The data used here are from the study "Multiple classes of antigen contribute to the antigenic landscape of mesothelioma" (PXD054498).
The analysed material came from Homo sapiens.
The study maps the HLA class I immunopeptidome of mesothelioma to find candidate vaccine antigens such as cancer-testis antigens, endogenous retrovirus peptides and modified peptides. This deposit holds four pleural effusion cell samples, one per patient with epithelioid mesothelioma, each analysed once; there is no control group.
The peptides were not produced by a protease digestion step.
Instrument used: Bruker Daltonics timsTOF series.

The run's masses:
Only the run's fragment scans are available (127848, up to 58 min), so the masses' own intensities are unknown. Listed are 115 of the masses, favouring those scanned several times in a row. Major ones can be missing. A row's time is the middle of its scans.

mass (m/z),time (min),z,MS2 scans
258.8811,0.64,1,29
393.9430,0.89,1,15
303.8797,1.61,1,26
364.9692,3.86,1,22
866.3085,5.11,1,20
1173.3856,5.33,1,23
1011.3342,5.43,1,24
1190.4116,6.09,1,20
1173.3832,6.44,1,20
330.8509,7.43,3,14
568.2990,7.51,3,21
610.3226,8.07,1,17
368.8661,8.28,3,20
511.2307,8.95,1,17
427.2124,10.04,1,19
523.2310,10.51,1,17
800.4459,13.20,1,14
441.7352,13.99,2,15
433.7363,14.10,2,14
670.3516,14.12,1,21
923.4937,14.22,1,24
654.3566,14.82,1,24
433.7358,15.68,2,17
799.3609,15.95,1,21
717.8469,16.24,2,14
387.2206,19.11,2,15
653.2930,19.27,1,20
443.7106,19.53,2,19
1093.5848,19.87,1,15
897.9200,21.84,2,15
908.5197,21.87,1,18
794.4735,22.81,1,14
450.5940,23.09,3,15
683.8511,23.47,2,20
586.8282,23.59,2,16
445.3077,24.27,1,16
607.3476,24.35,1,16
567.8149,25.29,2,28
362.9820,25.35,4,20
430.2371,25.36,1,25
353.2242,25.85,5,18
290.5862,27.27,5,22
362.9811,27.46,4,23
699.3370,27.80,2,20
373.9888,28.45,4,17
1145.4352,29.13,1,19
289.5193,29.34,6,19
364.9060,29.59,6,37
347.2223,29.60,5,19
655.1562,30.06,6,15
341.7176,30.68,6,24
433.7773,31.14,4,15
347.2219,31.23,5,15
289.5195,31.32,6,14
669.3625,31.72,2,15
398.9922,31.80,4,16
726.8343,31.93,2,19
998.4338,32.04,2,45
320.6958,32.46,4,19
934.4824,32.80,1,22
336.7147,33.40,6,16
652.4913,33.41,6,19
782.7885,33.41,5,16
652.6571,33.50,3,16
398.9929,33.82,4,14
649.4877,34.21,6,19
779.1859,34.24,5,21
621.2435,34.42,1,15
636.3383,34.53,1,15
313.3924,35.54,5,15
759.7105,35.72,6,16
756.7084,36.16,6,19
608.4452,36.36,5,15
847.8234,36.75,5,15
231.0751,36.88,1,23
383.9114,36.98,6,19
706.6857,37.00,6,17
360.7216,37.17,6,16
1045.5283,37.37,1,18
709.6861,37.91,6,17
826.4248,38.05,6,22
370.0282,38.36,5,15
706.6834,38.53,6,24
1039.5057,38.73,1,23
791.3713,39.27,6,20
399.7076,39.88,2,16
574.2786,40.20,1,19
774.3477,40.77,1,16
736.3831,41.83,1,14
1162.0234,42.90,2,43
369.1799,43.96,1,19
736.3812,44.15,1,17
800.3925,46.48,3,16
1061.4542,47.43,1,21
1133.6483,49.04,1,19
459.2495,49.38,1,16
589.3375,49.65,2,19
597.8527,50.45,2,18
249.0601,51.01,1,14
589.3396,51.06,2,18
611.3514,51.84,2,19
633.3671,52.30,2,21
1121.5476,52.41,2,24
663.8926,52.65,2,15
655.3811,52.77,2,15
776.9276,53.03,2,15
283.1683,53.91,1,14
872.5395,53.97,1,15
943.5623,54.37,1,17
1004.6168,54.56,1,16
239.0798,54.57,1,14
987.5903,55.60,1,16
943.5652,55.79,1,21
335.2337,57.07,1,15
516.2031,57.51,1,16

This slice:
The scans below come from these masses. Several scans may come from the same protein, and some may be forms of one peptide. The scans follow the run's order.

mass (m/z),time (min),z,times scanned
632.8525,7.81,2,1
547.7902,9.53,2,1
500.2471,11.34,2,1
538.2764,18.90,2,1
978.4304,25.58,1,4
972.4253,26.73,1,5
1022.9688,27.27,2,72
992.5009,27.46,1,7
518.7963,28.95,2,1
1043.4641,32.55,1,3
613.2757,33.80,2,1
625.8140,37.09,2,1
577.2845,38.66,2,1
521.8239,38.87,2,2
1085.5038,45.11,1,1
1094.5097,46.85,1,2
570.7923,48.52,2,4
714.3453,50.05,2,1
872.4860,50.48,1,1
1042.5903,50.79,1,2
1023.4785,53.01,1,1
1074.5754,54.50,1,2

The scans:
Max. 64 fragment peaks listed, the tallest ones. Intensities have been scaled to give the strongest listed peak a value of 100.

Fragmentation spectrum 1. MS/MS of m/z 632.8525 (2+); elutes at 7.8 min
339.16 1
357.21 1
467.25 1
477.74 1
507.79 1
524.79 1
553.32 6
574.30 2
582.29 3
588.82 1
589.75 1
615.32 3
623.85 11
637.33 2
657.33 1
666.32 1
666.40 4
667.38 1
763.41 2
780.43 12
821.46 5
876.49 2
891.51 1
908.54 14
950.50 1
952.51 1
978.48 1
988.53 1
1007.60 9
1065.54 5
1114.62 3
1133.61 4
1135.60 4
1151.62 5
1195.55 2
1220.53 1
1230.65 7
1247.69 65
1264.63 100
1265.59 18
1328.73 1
What each peak is: [(908.54, "y7"), (780.43, "y6"), (623.85, "prec-H2O²⁺"), (1007.60, "y8"), (553.32, "y4"), (1133.61, "b9"), (666.40, "y5"), (763.41, "y6-NH3"), (467.25, "b4-H2O"), (891.51, "y7-NH3"), (357.21, "internal EVK"), (339.16, "b3-H2O")]
ID: QEVKNLHQRL - 99%
Source protein: Tyrosine-protein phosphatase non-receptor type 6 (PTPN6, P29350)

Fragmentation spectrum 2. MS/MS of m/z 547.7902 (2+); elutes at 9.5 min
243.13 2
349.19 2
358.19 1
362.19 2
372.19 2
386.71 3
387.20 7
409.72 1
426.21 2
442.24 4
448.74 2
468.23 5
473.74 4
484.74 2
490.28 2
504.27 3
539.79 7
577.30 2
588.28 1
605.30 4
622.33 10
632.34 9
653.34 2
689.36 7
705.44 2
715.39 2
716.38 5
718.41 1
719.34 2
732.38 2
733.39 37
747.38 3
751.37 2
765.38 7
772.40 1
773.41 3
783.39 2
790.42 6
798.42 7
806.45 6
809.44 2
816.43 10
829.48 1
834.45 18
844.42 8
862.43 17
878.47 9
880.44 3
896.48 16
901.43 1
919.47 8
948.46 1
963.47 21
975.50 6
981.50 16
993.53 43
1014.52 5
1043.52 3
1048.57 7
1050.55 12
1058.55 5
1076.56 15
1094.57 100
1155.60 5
What each peak is: [(1094.57, "prec"), (993.53, "y8"), (733.39, "b6"), (963.47, "b8"), (834.45, "b7"), (896.48, "y7"), (816.43, "b7-H2O"), (878.47, "y7-H2O"), (632.34, "internal PSRYK"), (975.50, "y8-H2O"), (806.45, "a7"), (716.38, "b6-NH3"), (473.74, "b8-NH3²⁺"), (442.24, "b4"), (605.30, "b5"), (715.39, "b6-H2O"), (577.30, "a5"), (243.13, "y2-H2O"), (362.19, "y3"), (490.28, "y4"), (448.74, "y7²⁺"), (653.34, "y5"), (809.44, "y6"), (588.28, "b5-NH3"), (358.19, "b6-H2O²⁺")]
ID: TPSRYKTEL - 99%
Source protein: mRNA decay activator protein ZFP36 (ZFP36, P26651)

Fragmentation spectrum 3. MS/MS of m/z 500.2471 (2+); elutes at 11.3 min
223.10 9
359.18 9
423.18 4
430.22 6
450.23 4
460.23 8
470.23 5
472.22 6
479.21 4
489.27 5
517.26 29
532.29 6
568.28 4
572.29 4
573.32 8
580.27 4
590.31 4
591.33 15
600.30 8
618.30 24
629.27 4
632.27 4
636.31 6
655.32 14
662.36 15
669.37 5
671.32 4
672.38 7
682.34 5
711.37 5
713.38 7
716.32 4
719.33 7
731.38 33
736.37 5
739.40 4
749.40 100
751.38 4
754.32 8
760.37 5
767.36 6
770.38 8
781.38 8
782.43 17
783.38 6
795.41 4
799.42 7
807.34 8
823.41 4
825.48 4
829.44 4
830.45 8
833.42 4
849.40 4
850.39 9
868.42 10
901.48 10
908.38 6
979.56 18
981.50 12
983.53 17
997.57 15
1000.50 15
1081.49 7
What each peak is: [(749.40, "y7"), (731.38, "y7-H2O"), (662.36, "y6"), (223.10, "a2"), (850.39, "b8-H2O"), (754.32, "b7")]
ID: SYSLCISNL - 50% / GGPGLERGEAG - 10%
Source protein: T-lymphocyte surface antigen Ly-9 (LY9, Q9HBG7), if the peptide is right

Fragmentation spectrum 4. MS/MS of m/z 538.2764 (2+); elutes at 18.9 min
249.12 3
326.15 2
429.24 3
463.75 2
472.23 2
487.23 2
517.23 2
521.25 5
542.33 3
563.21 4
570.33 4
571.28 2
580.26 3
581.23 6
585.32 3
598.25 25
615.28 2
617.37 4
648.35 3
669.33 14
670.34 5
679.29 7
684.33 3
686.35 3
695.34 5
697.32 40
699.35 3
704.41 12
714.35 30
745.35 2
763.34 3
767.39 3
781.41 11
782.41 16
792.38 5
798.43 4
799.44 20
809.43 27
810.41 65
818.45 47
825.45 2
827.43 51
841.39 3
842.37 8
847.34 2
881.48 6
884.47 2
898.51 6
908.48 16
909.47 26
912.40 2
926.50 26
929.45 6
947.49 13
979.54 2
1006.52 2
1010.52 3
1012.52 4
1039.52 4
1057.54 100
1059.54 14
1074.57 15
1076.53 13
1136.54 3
What each peak is: [(810.41, "b7-NH3"), (827.43, "b7"), (818.45, "y7"), (697.32, "b6-NH3"), (714.35, "b6"), (809.43, "b7-H2O"), (909.47, "b8-NH3"), (926.50, "b8"), (598.25, "b5-NH3"), (799.44, "a7"), (908.48, "b8-H2O"), (947.49, "y8"), (704.41, "y6"), (898.51, "a8"), (617.37, "y5"), (686.35, "a6"), (249.12, "y2"), (487.23, "internal ENSR"), (463.75, "b8²⁺"), (615.28, "b5")]
ID: QENSRVIVM - 99%
Source protein: Tyrosine-protein phosphatase non-receptor type 6 (PTPN6, P29350) (or a close relative)

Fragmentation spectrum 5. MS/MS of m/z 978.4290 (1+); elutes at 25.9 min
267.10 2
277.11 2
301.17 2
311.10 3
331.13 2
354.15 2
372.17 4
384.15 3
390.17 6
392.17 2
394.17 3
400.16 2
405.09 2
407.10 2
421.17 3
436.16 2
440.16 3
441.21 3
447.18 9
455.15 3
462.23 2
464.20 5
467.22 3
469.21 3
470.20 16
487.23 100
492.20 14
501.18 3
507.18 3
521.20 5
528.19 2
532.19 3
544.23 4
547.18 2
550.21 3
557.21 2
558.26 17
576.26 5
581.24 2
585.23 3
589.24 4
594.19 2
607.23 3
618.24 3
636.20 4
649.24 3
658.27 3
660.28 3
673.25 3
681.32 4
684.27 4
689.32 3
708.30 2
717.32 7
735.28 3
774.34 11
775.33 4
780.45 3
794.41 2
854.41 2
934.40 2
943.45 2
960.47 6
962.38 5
What each peak is: [(487.23, "y4"), (558.26, "y5"), (470.20, "y4-NH3"), (492.20, "b5"), (774.34, "b8"), (717.32, "b7"), (390.17, "y3"), (372.17, "y3-H2O"), (775.33, "y7-NH3"), (689.32, "a7"), (469.21, "y4-H2O"), (421.17, "b4")]
ID: GEAYAPQGW - 99%
Source protein: Ubiquitin carboxyl-terminal hydrolase 33 (USP33, Q8TEY7)

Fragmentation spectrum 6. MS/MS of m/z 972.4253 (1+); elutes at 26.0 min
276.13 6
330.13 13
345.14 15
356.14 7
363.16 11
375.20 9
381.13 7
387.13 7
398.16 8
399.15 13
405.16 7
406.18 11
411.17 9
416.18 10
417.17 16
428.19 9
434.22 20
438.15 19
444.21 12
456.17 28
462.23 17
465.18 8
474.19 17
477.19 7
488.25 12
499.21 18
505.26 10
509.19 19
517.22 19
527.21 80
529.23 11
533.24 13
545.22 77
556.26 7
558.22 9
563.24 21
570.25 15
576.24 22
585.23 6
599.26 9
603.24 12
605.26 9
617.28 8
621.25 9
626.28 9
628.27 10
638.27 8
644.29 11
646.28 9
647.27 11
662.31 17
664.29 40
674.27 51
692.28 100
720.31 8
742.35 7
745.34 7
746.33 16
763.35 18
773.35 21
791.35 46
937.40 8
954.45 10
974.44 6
What each peak is: [(692.28, "b7"), (527.21, "b6-H2O"), (545.22, "b6"), (674.27, "b7-H2O"), (791.35, "b8"), (664.29, "a7"), (456.17, "b5-H2O"), (773.35, "b8-H2O"), (517.22, "a6"), (763.35, "a8"), (474.19, "b5"), (417.17, "b4"), (345.14, "internal EASG"), (330.13, "b3"), (399.15, "b4-H2O"), (375.20, "internal GAFV"), (556.26, "y5"), (276.13, "internal GAF")]
ID: EEASGAFVY - 99%
Source protein: Tyrosine-protein phosphatase non-receptor type 6 (PTPN6, P29350)

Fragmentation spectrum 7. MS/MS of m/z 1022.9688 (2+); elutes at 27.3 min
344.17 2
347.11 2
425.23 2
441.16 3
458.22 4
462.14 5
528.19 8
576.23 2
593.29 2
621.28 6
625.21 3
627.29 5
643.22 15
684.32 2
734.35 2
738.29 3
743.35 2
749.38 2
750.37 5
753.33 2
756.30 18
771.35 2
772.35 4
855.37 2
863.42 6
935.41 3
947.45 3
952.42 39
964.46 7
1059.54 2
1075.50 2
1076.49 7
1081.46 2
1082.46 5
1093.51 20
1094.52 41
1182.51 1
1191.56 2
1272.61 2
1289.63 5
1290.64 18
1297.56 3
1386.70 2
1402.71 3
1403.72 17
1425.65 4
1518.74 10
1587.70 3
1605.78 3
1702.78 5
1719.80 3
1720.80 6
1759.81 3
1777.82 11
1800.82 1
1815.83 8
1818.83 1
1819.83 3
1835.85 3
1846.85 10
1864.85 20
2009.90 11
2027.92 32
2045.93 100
What each peak is: no ion series assigned
ID: no confident match

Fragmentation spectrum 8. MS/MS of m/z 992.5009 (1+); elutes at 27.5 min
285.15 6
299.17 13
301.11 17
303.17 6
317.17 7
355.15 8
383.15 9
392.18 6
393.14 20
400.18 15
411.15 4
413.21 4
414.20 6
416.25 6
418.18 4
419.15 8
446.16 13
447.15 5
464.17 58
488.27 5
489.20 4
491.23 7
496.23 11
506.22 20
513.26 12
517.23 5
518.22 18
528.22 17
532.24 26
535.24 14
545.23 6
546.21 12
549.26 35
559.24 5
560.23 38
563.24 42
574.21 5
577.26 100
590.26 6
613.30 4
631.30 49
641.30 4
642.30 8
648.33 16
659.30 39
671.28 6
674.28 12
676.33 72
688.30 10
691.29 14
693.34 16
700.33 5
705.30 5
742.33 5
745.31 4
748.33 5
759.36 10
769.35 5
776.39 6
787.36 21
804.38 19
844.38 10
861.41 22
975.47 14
What each peak is: [(577.26, "b5"), (676.33, "b6"), (464.17, "internal YDNA"), (659.30, "b6-NH3"), (560.23, "b5-NH3"), (549.26, "a5"), (861.41, "b8"), (787.36, "b7-NH3"), (506.22, "b4"), (393.14, "internal YDN"), (804.38, "b7"), (301.11, "internal DNA"), (648.33, "a6"), (400.18, "internal DNAV"), (975.47, "prec-NH3"), (299.17, "y3-H2O"), (844.38, "b8-NH3"), (392.18, "b3"), (285.15, "internal NAV"), (776.39, "a7"), (416.25, "y4"), (559.24, "b5-H2O"), (489.20, "b4-NH3"), (413.21, "internal NAVQ")]
ID: IYDNAVQGL - 99%
Source protein: Leucine-rich repeat-containing protein 59 (LRRC59, Q96AG4)

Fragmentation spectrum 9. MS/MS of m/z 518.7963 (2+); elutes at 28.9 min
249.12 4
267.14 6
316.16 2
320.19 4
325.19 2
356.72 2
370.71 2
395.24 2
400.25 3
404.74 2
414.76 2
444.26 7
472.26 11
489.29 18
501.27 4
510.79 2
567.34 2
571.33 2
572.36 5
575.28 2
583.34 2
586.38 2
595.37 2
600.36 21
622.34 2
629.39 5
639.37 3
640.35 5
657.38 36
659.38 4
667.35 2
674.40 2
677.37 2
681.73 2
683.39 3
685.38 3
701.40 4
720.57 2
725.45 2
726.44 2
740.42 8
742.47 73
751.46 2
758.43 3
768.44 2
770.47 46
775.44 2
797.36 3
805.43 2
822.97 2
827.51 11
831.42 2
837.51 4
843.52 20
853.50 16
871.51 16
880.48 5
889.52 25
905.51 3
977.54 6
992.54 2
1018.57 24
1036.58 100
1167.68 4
What each peak is: [(1036.58, "prec"), (742.47, "a7"), (770.47, "b7"), (657.38, "b6"), (600.36, "b5"), (843.52, "a8"), (871.51, "b8"), (853.50, "b8-H2O"), (472.26, "b4"), (444.26, "a4"), (267.14, "y2"), (629.39, "a6"), (572.36, "a5"), (640.35, "b6-NH3"), (880.48, "y8"), (249.12, "y2-H2O"), (501.27, "internal PAFKG"), (320.19, "b6-H2O²⁺"), (400.25, "internal KGLT"), (639.37, "b6-H2O"), (583.34, "b5-NH3"), (325.19, "b3"), (316.16, "internal PAF")]
ID: RPAFKGLTF - 99%
Source protein: F-box only protein 32 (FBXO32, Q969P5)

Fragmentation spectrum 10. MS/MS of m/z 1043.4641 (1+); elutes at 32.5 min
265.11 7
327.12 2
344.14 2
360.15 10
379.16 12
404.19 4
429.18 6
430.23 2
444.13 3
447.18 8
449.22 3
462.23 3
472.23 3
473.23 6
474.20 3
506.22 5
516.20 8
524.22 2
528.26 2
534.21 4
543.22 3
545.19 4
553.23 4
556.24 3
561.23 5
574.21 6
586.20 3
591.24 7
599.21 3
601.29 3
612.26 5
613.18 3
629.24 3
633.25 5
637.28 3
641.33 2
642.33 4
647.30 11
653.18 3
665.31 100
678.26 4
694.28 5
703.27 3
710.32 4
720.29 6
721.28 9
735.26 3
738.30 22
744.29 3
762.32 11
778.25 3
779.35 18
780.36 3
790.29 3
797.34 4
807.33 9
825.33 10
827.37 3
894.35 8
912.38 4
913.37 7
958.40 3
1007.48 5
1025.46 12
What each peak is: [(665.31, "y6"), (738.30, "b6"), (779.35, "y7"), (379.16, "b3"), (1025.46, "prec-H2O"), (647.30, "y6-H2O"), (762.32, "y7-NH3"), (360.15, "internal PDF"), (825.33, "b7"), (721.28, "b6-NH3"), (807.33, "b7-H2O"), (894.35, "b8-H2O"), (447.18, "internal PDFS"), (265.11, "b2"), (591.24, "b5"), (574.21, "b5-NH3"), (720.29, "b6-H2O"), (534.21, "internal PDFSS"), (797.34, "a7"), (912.38, "b8"), (780.36, "y7 13C"), (474.20, "internal NPDF"), (327.12, "internal NPD")]
ID: TYNPDFSSL - 99%
Source protein: Transcription factor Sp9 (SP9, P0CG40)

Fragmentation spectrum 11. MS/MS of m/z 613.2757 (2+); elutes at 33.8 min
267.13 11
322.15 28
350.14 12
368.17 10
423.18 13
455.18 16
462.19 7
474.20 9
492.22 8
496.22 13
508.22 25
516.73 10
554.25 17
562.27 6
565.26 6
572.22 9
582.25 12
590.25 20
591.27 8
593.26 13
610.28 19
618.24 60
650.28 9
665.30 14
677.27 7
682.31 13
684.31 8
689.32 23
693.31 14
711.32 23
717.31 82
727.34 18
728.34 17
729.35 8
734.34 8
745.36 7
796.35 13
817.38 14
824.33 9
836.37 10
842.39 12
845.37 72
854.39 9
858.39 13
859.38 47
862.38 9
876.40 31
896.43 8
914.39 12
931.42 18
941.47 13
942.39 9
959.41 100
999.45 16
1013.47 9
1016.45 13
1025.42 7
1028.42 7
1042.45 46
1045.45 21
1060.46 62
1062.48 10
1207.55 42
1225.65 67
What each peak is: [(959.41, "b7"), (717.31, "b5"), (845.37, "b6"), (1060.46, "b8"), (618.24, "b4"), (859.38, "y7-NH3"), (1042.45, "b8-H2O"), (876.40, "y7"), (322.15, "a2"), (689.32, "a5"), (1045.45, "y8-NH3"), (590.25, "a4"), (727.34, "y6-H2O"), (931.42, "a7"), (554.25, "internal WMHV"), (728.34, "y6-NH3"), (455.18, "internal WMH"), (817.38, "a6"), (496.22, "internal MHVQ"), (858.39, "y7-H2O"), (423.18, "b6²⁺"), (350.14, "b2"), (267.13, "y2"), (1062.48, "y8"), (368.17, "internal MHV"), (942.39, "b7-NH3"), (591.27, "y5-NH3"), (745.36, "y6")]
ID: YWMHVQNTF - 99%
Source protein: Kelch-like protein 24 (KLHL24, Q6TFL4)

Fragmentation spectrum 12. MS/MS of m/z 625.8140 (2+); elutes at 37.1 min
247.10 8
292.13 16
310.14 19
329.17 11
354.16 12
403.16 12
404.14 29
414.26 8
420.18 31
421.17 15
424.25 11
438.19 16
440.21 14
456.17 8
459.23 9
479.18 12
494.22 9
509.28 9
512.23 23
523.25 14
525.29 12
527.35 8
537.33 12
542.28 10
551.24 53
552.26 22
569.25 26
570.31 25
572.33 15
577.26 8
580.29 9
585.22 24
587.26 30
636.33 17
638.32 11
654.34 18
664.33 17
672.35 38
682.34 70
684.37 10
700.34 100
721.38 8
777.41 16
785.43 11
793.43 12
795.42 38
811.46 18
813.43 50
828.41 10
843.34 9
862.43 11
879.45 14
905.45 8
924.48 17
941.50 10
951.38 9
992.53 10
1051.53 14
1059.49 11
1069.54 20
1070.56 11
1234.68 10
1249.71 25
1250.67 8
What each peak is: [(700.34, "b7"), (682.34, "b7-H2O"), (813.43, "b8"), (672.35, "a7"), (795.42, "b8-H2O"), (420.18, "y3-H2O"), (587.26, "b6"), (569.25, "b6-H2O"), (512.23, "b5-H2O"), (1069.54, "b10"), (310.14, "y2"), (438.19, "y3"), (292.13, "y2-H2O"), (421.17, "y3-NH3"), (879.45, "y8"), (1051.53, "b10-H2O"), (354.16, "b3-H2O"), (785.43, "a8"), (1070.56, "b10 13C"), (862.43, "y8-NH3"), (329.17, "internal LGTG"), (992.53, "y9"), (721.38, "y6")]
ID: EELGTGLIQQY - 99%
Source protein: HEAT repeat-containing protein 6 (HEATR6, Q6AI08)

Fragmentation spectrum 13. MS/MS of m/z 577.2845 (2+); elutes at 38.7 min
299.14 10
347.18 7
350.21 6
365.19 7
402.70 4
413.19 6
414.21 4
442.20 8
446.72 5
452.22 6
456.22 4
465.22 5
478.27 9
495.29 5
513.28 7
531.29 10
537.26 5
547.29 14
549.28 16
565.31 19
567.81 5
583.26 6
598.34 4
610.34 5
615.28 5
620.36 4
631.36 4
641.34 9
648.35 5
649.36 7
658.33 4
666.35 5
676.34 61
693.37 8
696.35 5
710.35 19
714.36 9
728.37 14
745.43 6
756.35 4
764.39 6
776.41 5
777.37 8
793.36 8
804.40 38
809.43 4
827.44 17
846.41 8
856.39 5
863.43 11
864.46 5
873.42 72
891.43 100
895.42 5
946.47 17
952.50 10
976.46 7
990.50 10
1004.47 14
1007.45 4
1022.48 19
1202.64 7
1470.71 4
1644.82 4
What each peak is: [(891.43, "b7"), (873.42, "b7-H2O"), (676.34, "b5"), (804.40, "b6"), (1022.48, "b8"), (827.44, "y7"), (1004.47, "b8-H2O"), (863.43, "a7"), (990.50, "y8"), (299.14, "a2"), (714.36, "y6"), (365.19, "internal HVQ"), (513.28, "internal YLHV"), (452.22, "internal HVQS"), (696.35, "y6-H2O"), (648.35, "a5"), (776.41, "a6"), (658.33, "b5-H2O"), (809.43, "y7-H2O"), (414.21, "y7²⁺"), (402.70, "b6²⁺")]
ID: YYLHVQSML - 99%
Source protein: Guanine nucleotide exchange protein SMCR8 (SMCR8, Q8TEV9)

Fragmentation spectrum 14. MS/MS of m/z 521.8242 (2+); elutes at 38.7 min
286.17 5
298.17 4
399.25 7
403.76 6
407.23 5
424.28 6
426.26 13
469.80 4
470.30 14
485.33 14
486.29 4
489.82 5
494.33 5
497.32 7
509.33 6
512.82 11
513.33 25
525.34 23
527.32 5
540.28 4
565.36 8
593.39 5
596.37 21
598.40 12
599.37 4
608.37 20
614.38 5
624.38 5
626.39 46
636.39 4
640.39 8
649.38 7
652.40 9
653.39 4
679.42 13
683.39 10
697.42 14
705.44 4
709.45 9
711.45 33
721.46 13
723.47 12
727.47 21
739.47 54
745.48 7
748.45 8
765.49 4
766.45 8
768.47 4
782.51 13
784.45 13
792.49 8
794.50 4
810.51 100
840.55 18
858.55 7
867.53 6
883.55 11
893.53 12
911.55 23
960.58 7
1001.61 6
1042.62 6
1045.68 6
What each peak is: [(810.51, "b8"), (739.47, "b7"), (626.39, "b6"), (513.33, "prec-NH3²⁺"), (911.55, "b9"), (525.34, "b5"), (727.47, "y7-H2O"), (608.37, "b6-H2O"), (840.55, "y8-H2O"), (782.51, "a8"), (426.26, "b4"), (721.46, "b7-H2O"), (893.53, "b9-H2O"), (512.82, "prec-H2O²⁺"), (883.55, "a9"), (792.49, "b8-H2O"), (745.48, "y7"), (858.55, "y8"), (399.25, "y4-H2O"), (286.17, "y3-H2O"), (469.80, "y9-NH3²⁺"), (298.17, "b3"), (599.37, "y6-H2O")]
ID: SPIKVTLATL - 99%
Source protein: Nucleophosmin (NPM1, P06748)

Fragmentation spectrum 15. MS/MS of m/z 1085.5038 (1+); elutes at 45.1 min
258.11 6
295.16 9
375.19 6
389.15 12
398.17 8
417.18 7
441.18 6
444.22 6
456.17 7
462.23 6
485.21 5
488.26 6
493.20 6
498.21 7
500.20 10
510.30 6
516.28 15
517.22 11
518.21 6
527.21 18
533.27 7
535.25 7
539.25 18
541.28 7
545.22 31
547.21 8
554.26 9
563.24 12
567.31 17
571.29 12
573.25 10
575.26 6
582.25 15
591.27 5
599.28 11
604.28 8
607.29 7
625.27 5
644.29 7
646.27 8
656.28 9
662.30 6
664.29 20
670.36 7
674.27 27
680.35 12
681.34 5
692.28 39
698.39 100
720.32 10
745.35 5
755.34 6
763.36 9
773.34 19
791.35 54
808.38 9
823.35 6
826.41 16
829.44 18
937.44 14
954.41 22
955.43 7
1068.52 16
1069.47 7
Relative to scan 6, the neutral mass is about 113.08 Da heavier. Shared peaks include that scan's b6, b7 and b8.
What each peak is: [(791.35, "b8"), (692.28, "b7"), (545.22, "b6"), (674.27, "b7-H2O"), (954.41, "b9"), (664.29, "a7"), (773.34, "b8-H2O"), (527.21, "b6-H2O"), (517.22, "a6"), (295.16, "y2"), (763.36, "a8"), (456.17, "b5-H2O"), (375.19, "internal GAFV")]
ID: EEASGAFVYL - 99%
Source protein: Tyrosine-protein phosphatase non-receptor type 6 (PTPN6, P29350)

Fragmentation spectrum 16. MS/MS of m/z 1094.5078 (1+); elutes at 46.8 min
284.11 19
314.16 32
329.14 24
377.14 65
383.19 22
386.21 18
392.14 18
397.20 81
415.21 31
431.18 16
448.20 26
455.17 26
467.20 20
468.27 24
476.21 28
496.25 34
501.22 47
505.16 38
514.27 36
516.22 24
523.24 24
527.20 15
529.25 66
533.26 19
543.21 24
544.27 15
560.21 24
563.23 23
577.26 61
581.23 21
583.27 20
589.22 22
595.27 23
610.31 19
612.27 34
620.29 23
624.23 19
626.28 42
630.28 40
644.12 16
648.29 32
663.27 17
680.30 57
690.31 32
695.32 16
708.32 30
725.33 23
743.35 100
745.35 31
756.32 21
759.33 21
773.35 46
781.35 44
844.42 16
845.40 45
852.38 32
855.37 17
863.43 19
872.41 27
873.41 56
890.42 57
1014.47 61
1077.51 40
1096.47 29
What each peak is: [(743.35, "b7"), (397.20, "b4-H2O"), (377.14, "internal NDF"), (890.42, "b8"), (680.30, "y5"), (873.41, "b8-NH3"), (781.35, "y6"), (1077.51, "prec-NH3"), (514.27, "b5"), (314.16, "b3"), (852.38, "y7"), (415.21, "b4"), (476.21, "internal VNDF"), (872.41, "b8-H2O"), (329.14, "internal VND"), (563.23, "y4-H2O"), (725.33, "b7-H2O"), (581.23, "y4"), (467.20, "y3"), (610.31, "b6-H2O"), (663.27, "y5-NH3")]
ID: LEATVNDFW - 99%
Source protein: Tyrosine-protein phosphatase non-receptor type 6 (PTPN6, P29350)

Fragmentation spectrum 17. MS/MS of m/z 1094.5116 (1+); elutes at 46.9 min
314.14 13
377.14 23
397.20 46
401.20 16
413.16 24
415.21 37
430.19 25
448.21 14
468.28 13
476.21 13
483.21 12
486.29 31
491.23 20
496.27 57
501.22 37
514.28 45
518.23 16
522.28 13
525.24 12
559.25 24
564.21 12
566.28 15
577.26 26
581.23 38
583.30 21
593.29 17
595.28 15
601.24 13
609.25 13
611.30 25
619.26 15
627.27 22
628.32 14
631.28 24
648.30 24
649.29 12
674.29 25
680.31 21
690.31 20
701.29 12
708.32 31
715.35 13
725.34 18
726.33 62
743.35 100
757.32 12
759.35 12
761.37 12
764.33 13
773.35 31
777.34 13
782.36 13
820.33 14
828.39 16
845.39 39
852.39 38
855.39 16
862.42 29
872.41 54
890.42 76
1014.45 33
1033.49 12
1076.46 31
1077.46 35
The same precursor as scan 16 and at about the same time. The peaks in common include scan 16's b4, b7, b8, y4, y5 and y7.
What each peak is: [(743.35, "b7"), (890.42, "b8"), (726.33, "b7-NH3"), (496.27, "b5-H2O"), (872.41, "b8-H2O"), (397.20, "b4-H2O"), (514.28, "b5"), (581.23, "y4"), (852.39, "y7"), (415.21, "b4"), (486.29, "a5"), (862.42, "a8"), (430.19, "internal TVND"), (611.30, "b6-NH3"), (377.14, "internal NDF"), (680.31, "y5"), (725.34, "b7-H2O"), (401.20, "internal EATV"), (628.32, "b6"), (476.21, "internal VNDF"), (715.35, "a7"), (564.21, "y4-NH3")]
ID: LEATVNDFW - 99%
Source protein: Tyrosine-protein phosphatase non-receptor type 6 (PTPN6, P29350)

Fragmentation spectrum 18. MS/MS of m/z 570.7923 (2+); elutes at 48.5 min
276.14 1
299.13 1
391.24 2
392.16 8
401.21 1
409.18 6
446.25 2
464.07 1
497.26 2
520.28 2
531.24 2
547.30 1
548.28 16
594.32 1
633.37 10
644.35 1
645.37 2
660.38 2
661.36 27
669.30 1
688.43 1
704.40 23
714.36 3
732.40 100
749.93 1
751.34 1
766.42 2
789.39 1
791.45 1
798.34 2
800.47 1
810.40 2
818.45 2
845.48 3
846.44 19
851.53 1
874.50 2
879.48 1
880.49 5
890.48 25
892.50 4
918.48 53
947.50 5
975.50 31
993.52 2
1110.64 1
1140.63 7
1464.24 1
What each peak is: [(732.40, "b6"), (918.48, "b7"), (975.50, "b8"), (661.36, "b5"), (890.48, "a7"), (704.40, "a6"), (548.28, "b4"), (633.37, "a5"), (409.18, "y3"), (947.50, "a8"), (520.28, "a4"), (391.24, "a3")]
ID: RYVELAWGF - 99%
Source protein: Protein orai-3 (ORAI3, Q9BRQ5)

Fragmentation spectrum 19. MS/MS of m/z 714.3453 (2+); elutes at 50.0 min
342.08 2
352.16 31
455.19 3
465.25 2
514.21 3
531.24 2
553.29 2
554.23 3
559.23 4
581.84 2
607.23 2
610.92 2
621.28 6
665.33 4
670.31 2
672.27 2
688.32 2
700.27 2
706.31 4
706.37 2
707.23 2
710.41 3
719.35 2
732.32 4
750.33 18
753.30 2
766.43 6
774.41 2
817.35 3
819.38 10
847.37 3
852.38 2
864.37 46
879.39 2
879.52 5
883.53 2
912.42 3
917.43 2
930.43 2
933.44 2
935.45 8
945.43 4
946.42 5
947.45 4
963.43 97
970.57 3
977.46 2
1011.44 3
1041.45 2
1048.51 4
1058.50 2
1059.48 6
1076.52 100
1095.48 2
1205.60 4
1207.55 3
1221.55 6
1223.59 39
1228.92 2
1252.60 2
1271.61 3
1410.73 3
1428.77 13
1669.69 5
What each peak is: [(1076.52, "b9"), (963.43, "b8"), (864.37, "b7"), (1223.59, "b10"), (352.16, "y2"), (750.33, "b6"), (935.45, "a8"), (1059.48, "b9-NH3"), (621.28, "b5"), (946.42, "b8-NH3"), (732.32, "b6-H2O"), (945.43, "b8-H2O"), (465.25, "y3"), (1058.50, "b9-H2O")]
ID: KEFSEENVLFW - 99%
Source protein: Regulator of G-protein signaling 10 (RGS10, O43665)

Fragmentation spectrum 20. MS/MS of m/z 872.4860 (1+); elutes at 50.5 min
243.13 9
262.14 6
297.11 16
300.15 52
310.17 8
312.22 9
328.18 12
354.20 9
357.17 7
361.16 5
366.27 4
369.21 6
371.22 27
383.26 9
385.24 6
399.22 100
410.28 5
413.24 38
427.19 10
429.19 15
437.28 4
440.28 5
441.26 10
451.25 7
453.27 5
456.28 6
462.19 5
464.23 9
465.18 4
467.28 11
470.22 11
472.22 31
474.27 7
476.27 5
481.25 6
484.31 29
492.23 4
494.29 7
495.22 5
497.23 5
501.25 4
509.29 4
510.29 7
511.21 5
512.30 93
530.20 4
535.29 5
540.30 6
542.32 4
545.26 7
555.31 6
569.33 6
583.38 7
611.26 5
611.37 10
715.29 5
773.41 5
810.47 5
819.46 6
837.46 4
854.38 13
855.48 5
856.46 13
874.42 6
What each peak is: [(399.22, "b4"), (512.30, "b5"), (300.15, "b3"), (484.31, "a5"), (371.22, "a4"), (328.18, "internal EVV"), (611.37, "b6"), (312.22, "internal VVL"), (310.17, "internal EVV-H2O"), (494.29, "b5-H2O"), (583.38, "a6"), (474.27, "y4"), (855.48, "prec-NH3")]
ID: AEVVLVGW - 99%
Source protein: Protein orai-3 (ORAI3, Q9BRQ5)

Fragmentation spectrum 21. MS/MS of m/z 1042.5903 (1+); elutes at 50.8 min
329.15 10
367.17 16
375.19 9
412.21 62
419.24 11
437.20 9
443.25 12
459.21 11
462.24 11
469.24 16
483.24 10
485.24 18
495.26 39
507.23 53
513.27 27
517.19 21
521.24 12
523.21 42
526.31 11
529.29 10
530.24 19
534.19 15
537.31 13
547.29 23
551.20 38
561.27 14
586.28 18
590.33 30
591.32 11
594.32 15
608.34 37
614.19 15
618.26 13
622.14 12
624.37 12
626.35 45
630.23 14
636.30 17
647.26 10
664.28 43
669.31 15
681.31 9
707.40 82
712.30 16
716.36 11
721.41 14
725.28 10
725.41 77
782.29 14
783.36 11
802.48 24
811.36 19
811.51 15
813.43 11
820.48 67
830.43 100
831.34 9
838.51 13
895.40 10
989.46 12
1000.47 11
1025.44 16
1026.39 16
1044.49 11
What each peak is: [(830.43, "y7"), (707.40, "b7-H2O"), (725.41, "b7"), (820.48, "b8-H2O"), (626.35, "internal PSVQTI"), (513.27, "internal PSVQT"), (547.29, "y4"), (530.24, "y4-NH3"), (838.51, "b8"), (624.37, "b6"), (419.24, "y3"), (716.36, "y6-NH3"), (813.43, "y7-NH3"), (529.29, "y4-H2O")]
ID: VLPSVQTIW - 99%
Source protein: Caveolin-2 (CAV2, P51636)

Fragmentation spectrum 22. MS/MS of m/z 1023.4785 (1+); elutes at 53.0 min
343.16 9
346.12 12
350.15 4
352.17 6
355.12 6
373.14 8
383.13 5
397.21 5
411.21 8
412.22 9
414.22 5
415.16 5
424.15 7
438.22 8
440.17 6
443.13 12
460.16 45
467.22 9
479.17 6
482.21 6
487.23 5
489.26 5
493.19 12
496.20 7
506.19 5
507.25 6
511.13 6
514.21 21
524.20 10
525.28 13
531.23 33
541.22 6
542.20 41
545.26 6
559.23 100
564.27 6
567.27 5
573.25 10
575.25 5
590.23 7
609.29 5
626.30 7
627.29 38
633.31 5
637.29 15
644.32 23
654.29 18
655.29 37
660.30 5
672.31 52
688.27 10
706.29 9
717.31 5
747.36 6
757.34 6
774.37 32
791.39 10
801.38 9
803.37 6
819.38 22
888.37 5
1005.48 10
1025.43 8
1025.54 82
Compared with scan 19, the neutral mass is about 404.20 Da lighter. Moved by the same mass: that scan's b6 to 346.12 (b3 here), b7 to 460.16 (b4 here), b8 to 559.23 (b5 here), b9 to 672.31 (b6 here), b10 to 819.38 (b7 here).
What each peak is: [(559.23, "b5"), (672.31, "b6"), (460.16, "b4"), (542.20, "b5-NH3"), (655.29, "b6-NH3"), (531.23, "a5"), (644.32, "a6"), (819.38, "b7"), (443.13, "b4-NH3"), (346.12, "b3"), (791.39, "a7"), (343.16, "internal ENV"), (373.14, "internal EEN"), (355.12, "internal EEN-H2O"), (541.22, "b5-H2O")]
ID: SEENVLFW - 99%
Source protein: Regulator of G-protein signaling 10 (RGS10, O43665)

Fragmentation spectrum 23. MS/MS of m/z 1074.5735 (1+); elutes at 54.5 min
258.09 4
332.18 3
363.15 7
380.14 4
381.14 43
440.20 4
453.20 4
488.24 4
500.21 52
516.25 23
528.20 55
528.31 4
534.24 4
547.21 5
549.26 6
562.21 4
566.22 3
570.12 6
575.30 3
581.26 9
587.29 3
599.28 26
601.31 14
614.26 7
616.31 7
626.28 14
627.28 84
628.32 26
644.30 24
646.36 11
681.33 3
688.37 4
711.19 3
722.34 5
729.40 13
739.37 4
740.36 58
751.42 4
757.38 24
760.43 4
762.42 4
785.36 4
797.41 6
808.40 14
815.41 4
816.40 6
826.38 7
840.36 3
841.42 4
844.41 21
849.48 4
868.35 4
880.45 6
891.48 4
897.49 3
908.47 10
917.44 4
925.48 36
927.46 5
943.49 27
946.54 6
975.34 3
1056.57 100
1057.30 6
What each peak is: [(1056.57, "prec-H2O"), (627.28, "b6-NH3"), (740.36, "b7-NH3"), (528.20, "b5-NH3"), (925.48, "b9-H2O"), (943.49, "b9"), (644.30, "b6"), (757.38, "b7"), (516.25, "internal PGDFV"), (844.41, "b8"), (626.28, "b6-H2O"), (729.40, "a7"), (616.31, "a6"), (826.38, "b8-H2O"), (946.54, "y9"), (849.48, "y8"), (739.37, "b7-H2O")]
ID: QPGDFVLSVL - 99%
Source protein: Tyrosine-protein phosphatase non-receptor type 6 (PTPN6, P29350)

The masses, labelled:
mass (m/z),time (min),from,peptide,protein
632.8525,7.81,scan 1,QEVKNLHQRL,PTPN6
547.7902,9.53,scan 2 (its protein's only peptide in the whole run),TPSRYKTEL,ZFP36 (rests on one peptide)
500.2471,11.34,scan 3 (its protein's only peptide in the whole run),SYSLCISNL (only a guess),"LY9, if the peptide is right (rests on one peptide)"
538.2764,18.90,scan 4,QENSRVIVM,PTPN6 (or a close relative)
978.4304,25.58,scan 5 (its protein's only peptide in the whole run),GEAYAPQGW,USP33 (rests on one peptide)
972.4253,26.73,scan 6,EEASGAFVY,PTPN6
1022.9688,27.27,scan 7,unassigned,-
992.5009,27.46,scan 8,IYDNAVQGL,LRRC59
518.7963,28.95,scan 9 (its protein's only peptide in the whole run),RPAFKGLTF,FBXO32 (rests on one peptide)
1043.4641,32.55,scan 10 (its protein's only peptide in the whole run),TYNPDFSSL,SP9 (rests on one peptide)
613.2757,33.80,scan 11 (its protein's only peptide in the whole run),YWMHVQNTF,KLHL24 (rests on one peptide)
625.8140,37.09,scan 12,EELGTGLIQQY,HEATR6
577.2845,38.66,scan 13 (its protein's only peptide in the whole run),YYLHVQSML,SMCR8 (rests on one peptide)
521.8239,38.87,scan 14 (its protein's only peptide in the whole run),SPIKVTLATL,NPM1 (rests on one peptide)
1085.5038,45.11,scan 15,EEASGAFVYL,PTPN6
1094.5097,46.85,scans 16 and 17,LEATVNDFW,PTPN6
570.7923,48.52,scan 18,RYVELAWGF,ORAI3
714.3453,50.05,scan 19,KEFSEENVLFW,RGS10
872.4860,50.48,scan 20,AEVVLVGW,ORAI3
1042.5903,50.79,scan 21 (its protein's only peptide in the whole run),VLPSVQTIW,CAV2 (rests on one peptide)
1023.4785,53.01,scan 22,SEENVLFW,RGS10
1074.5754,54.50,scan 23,QPGDFVLSVL,PTPN6

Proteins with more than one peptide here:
- Scans 1, 4, 6, 15, 16, 17 and 23: 6 peptides of Tyrosine-protein phosphatase non-receptor type 6 (PTPN6, P29350). These scans cover residues 141-150, 200-209, 254-263, 328-336 and 341-349 of its 595 residues. 1 of the peptides could also come from a close relative.
- Scans 18 and 20: 2 peptides of Protein orai-3 (ORAI3, Q9BRQ5). These scans cover residues 145-153 and 164-171 of its 295 residues.
- Scans 19 and 22: 2 peptides of Regulator of G-protein signaling 10 (RGS10, O43665). These scans cover residues 61-71 of its 181 residues.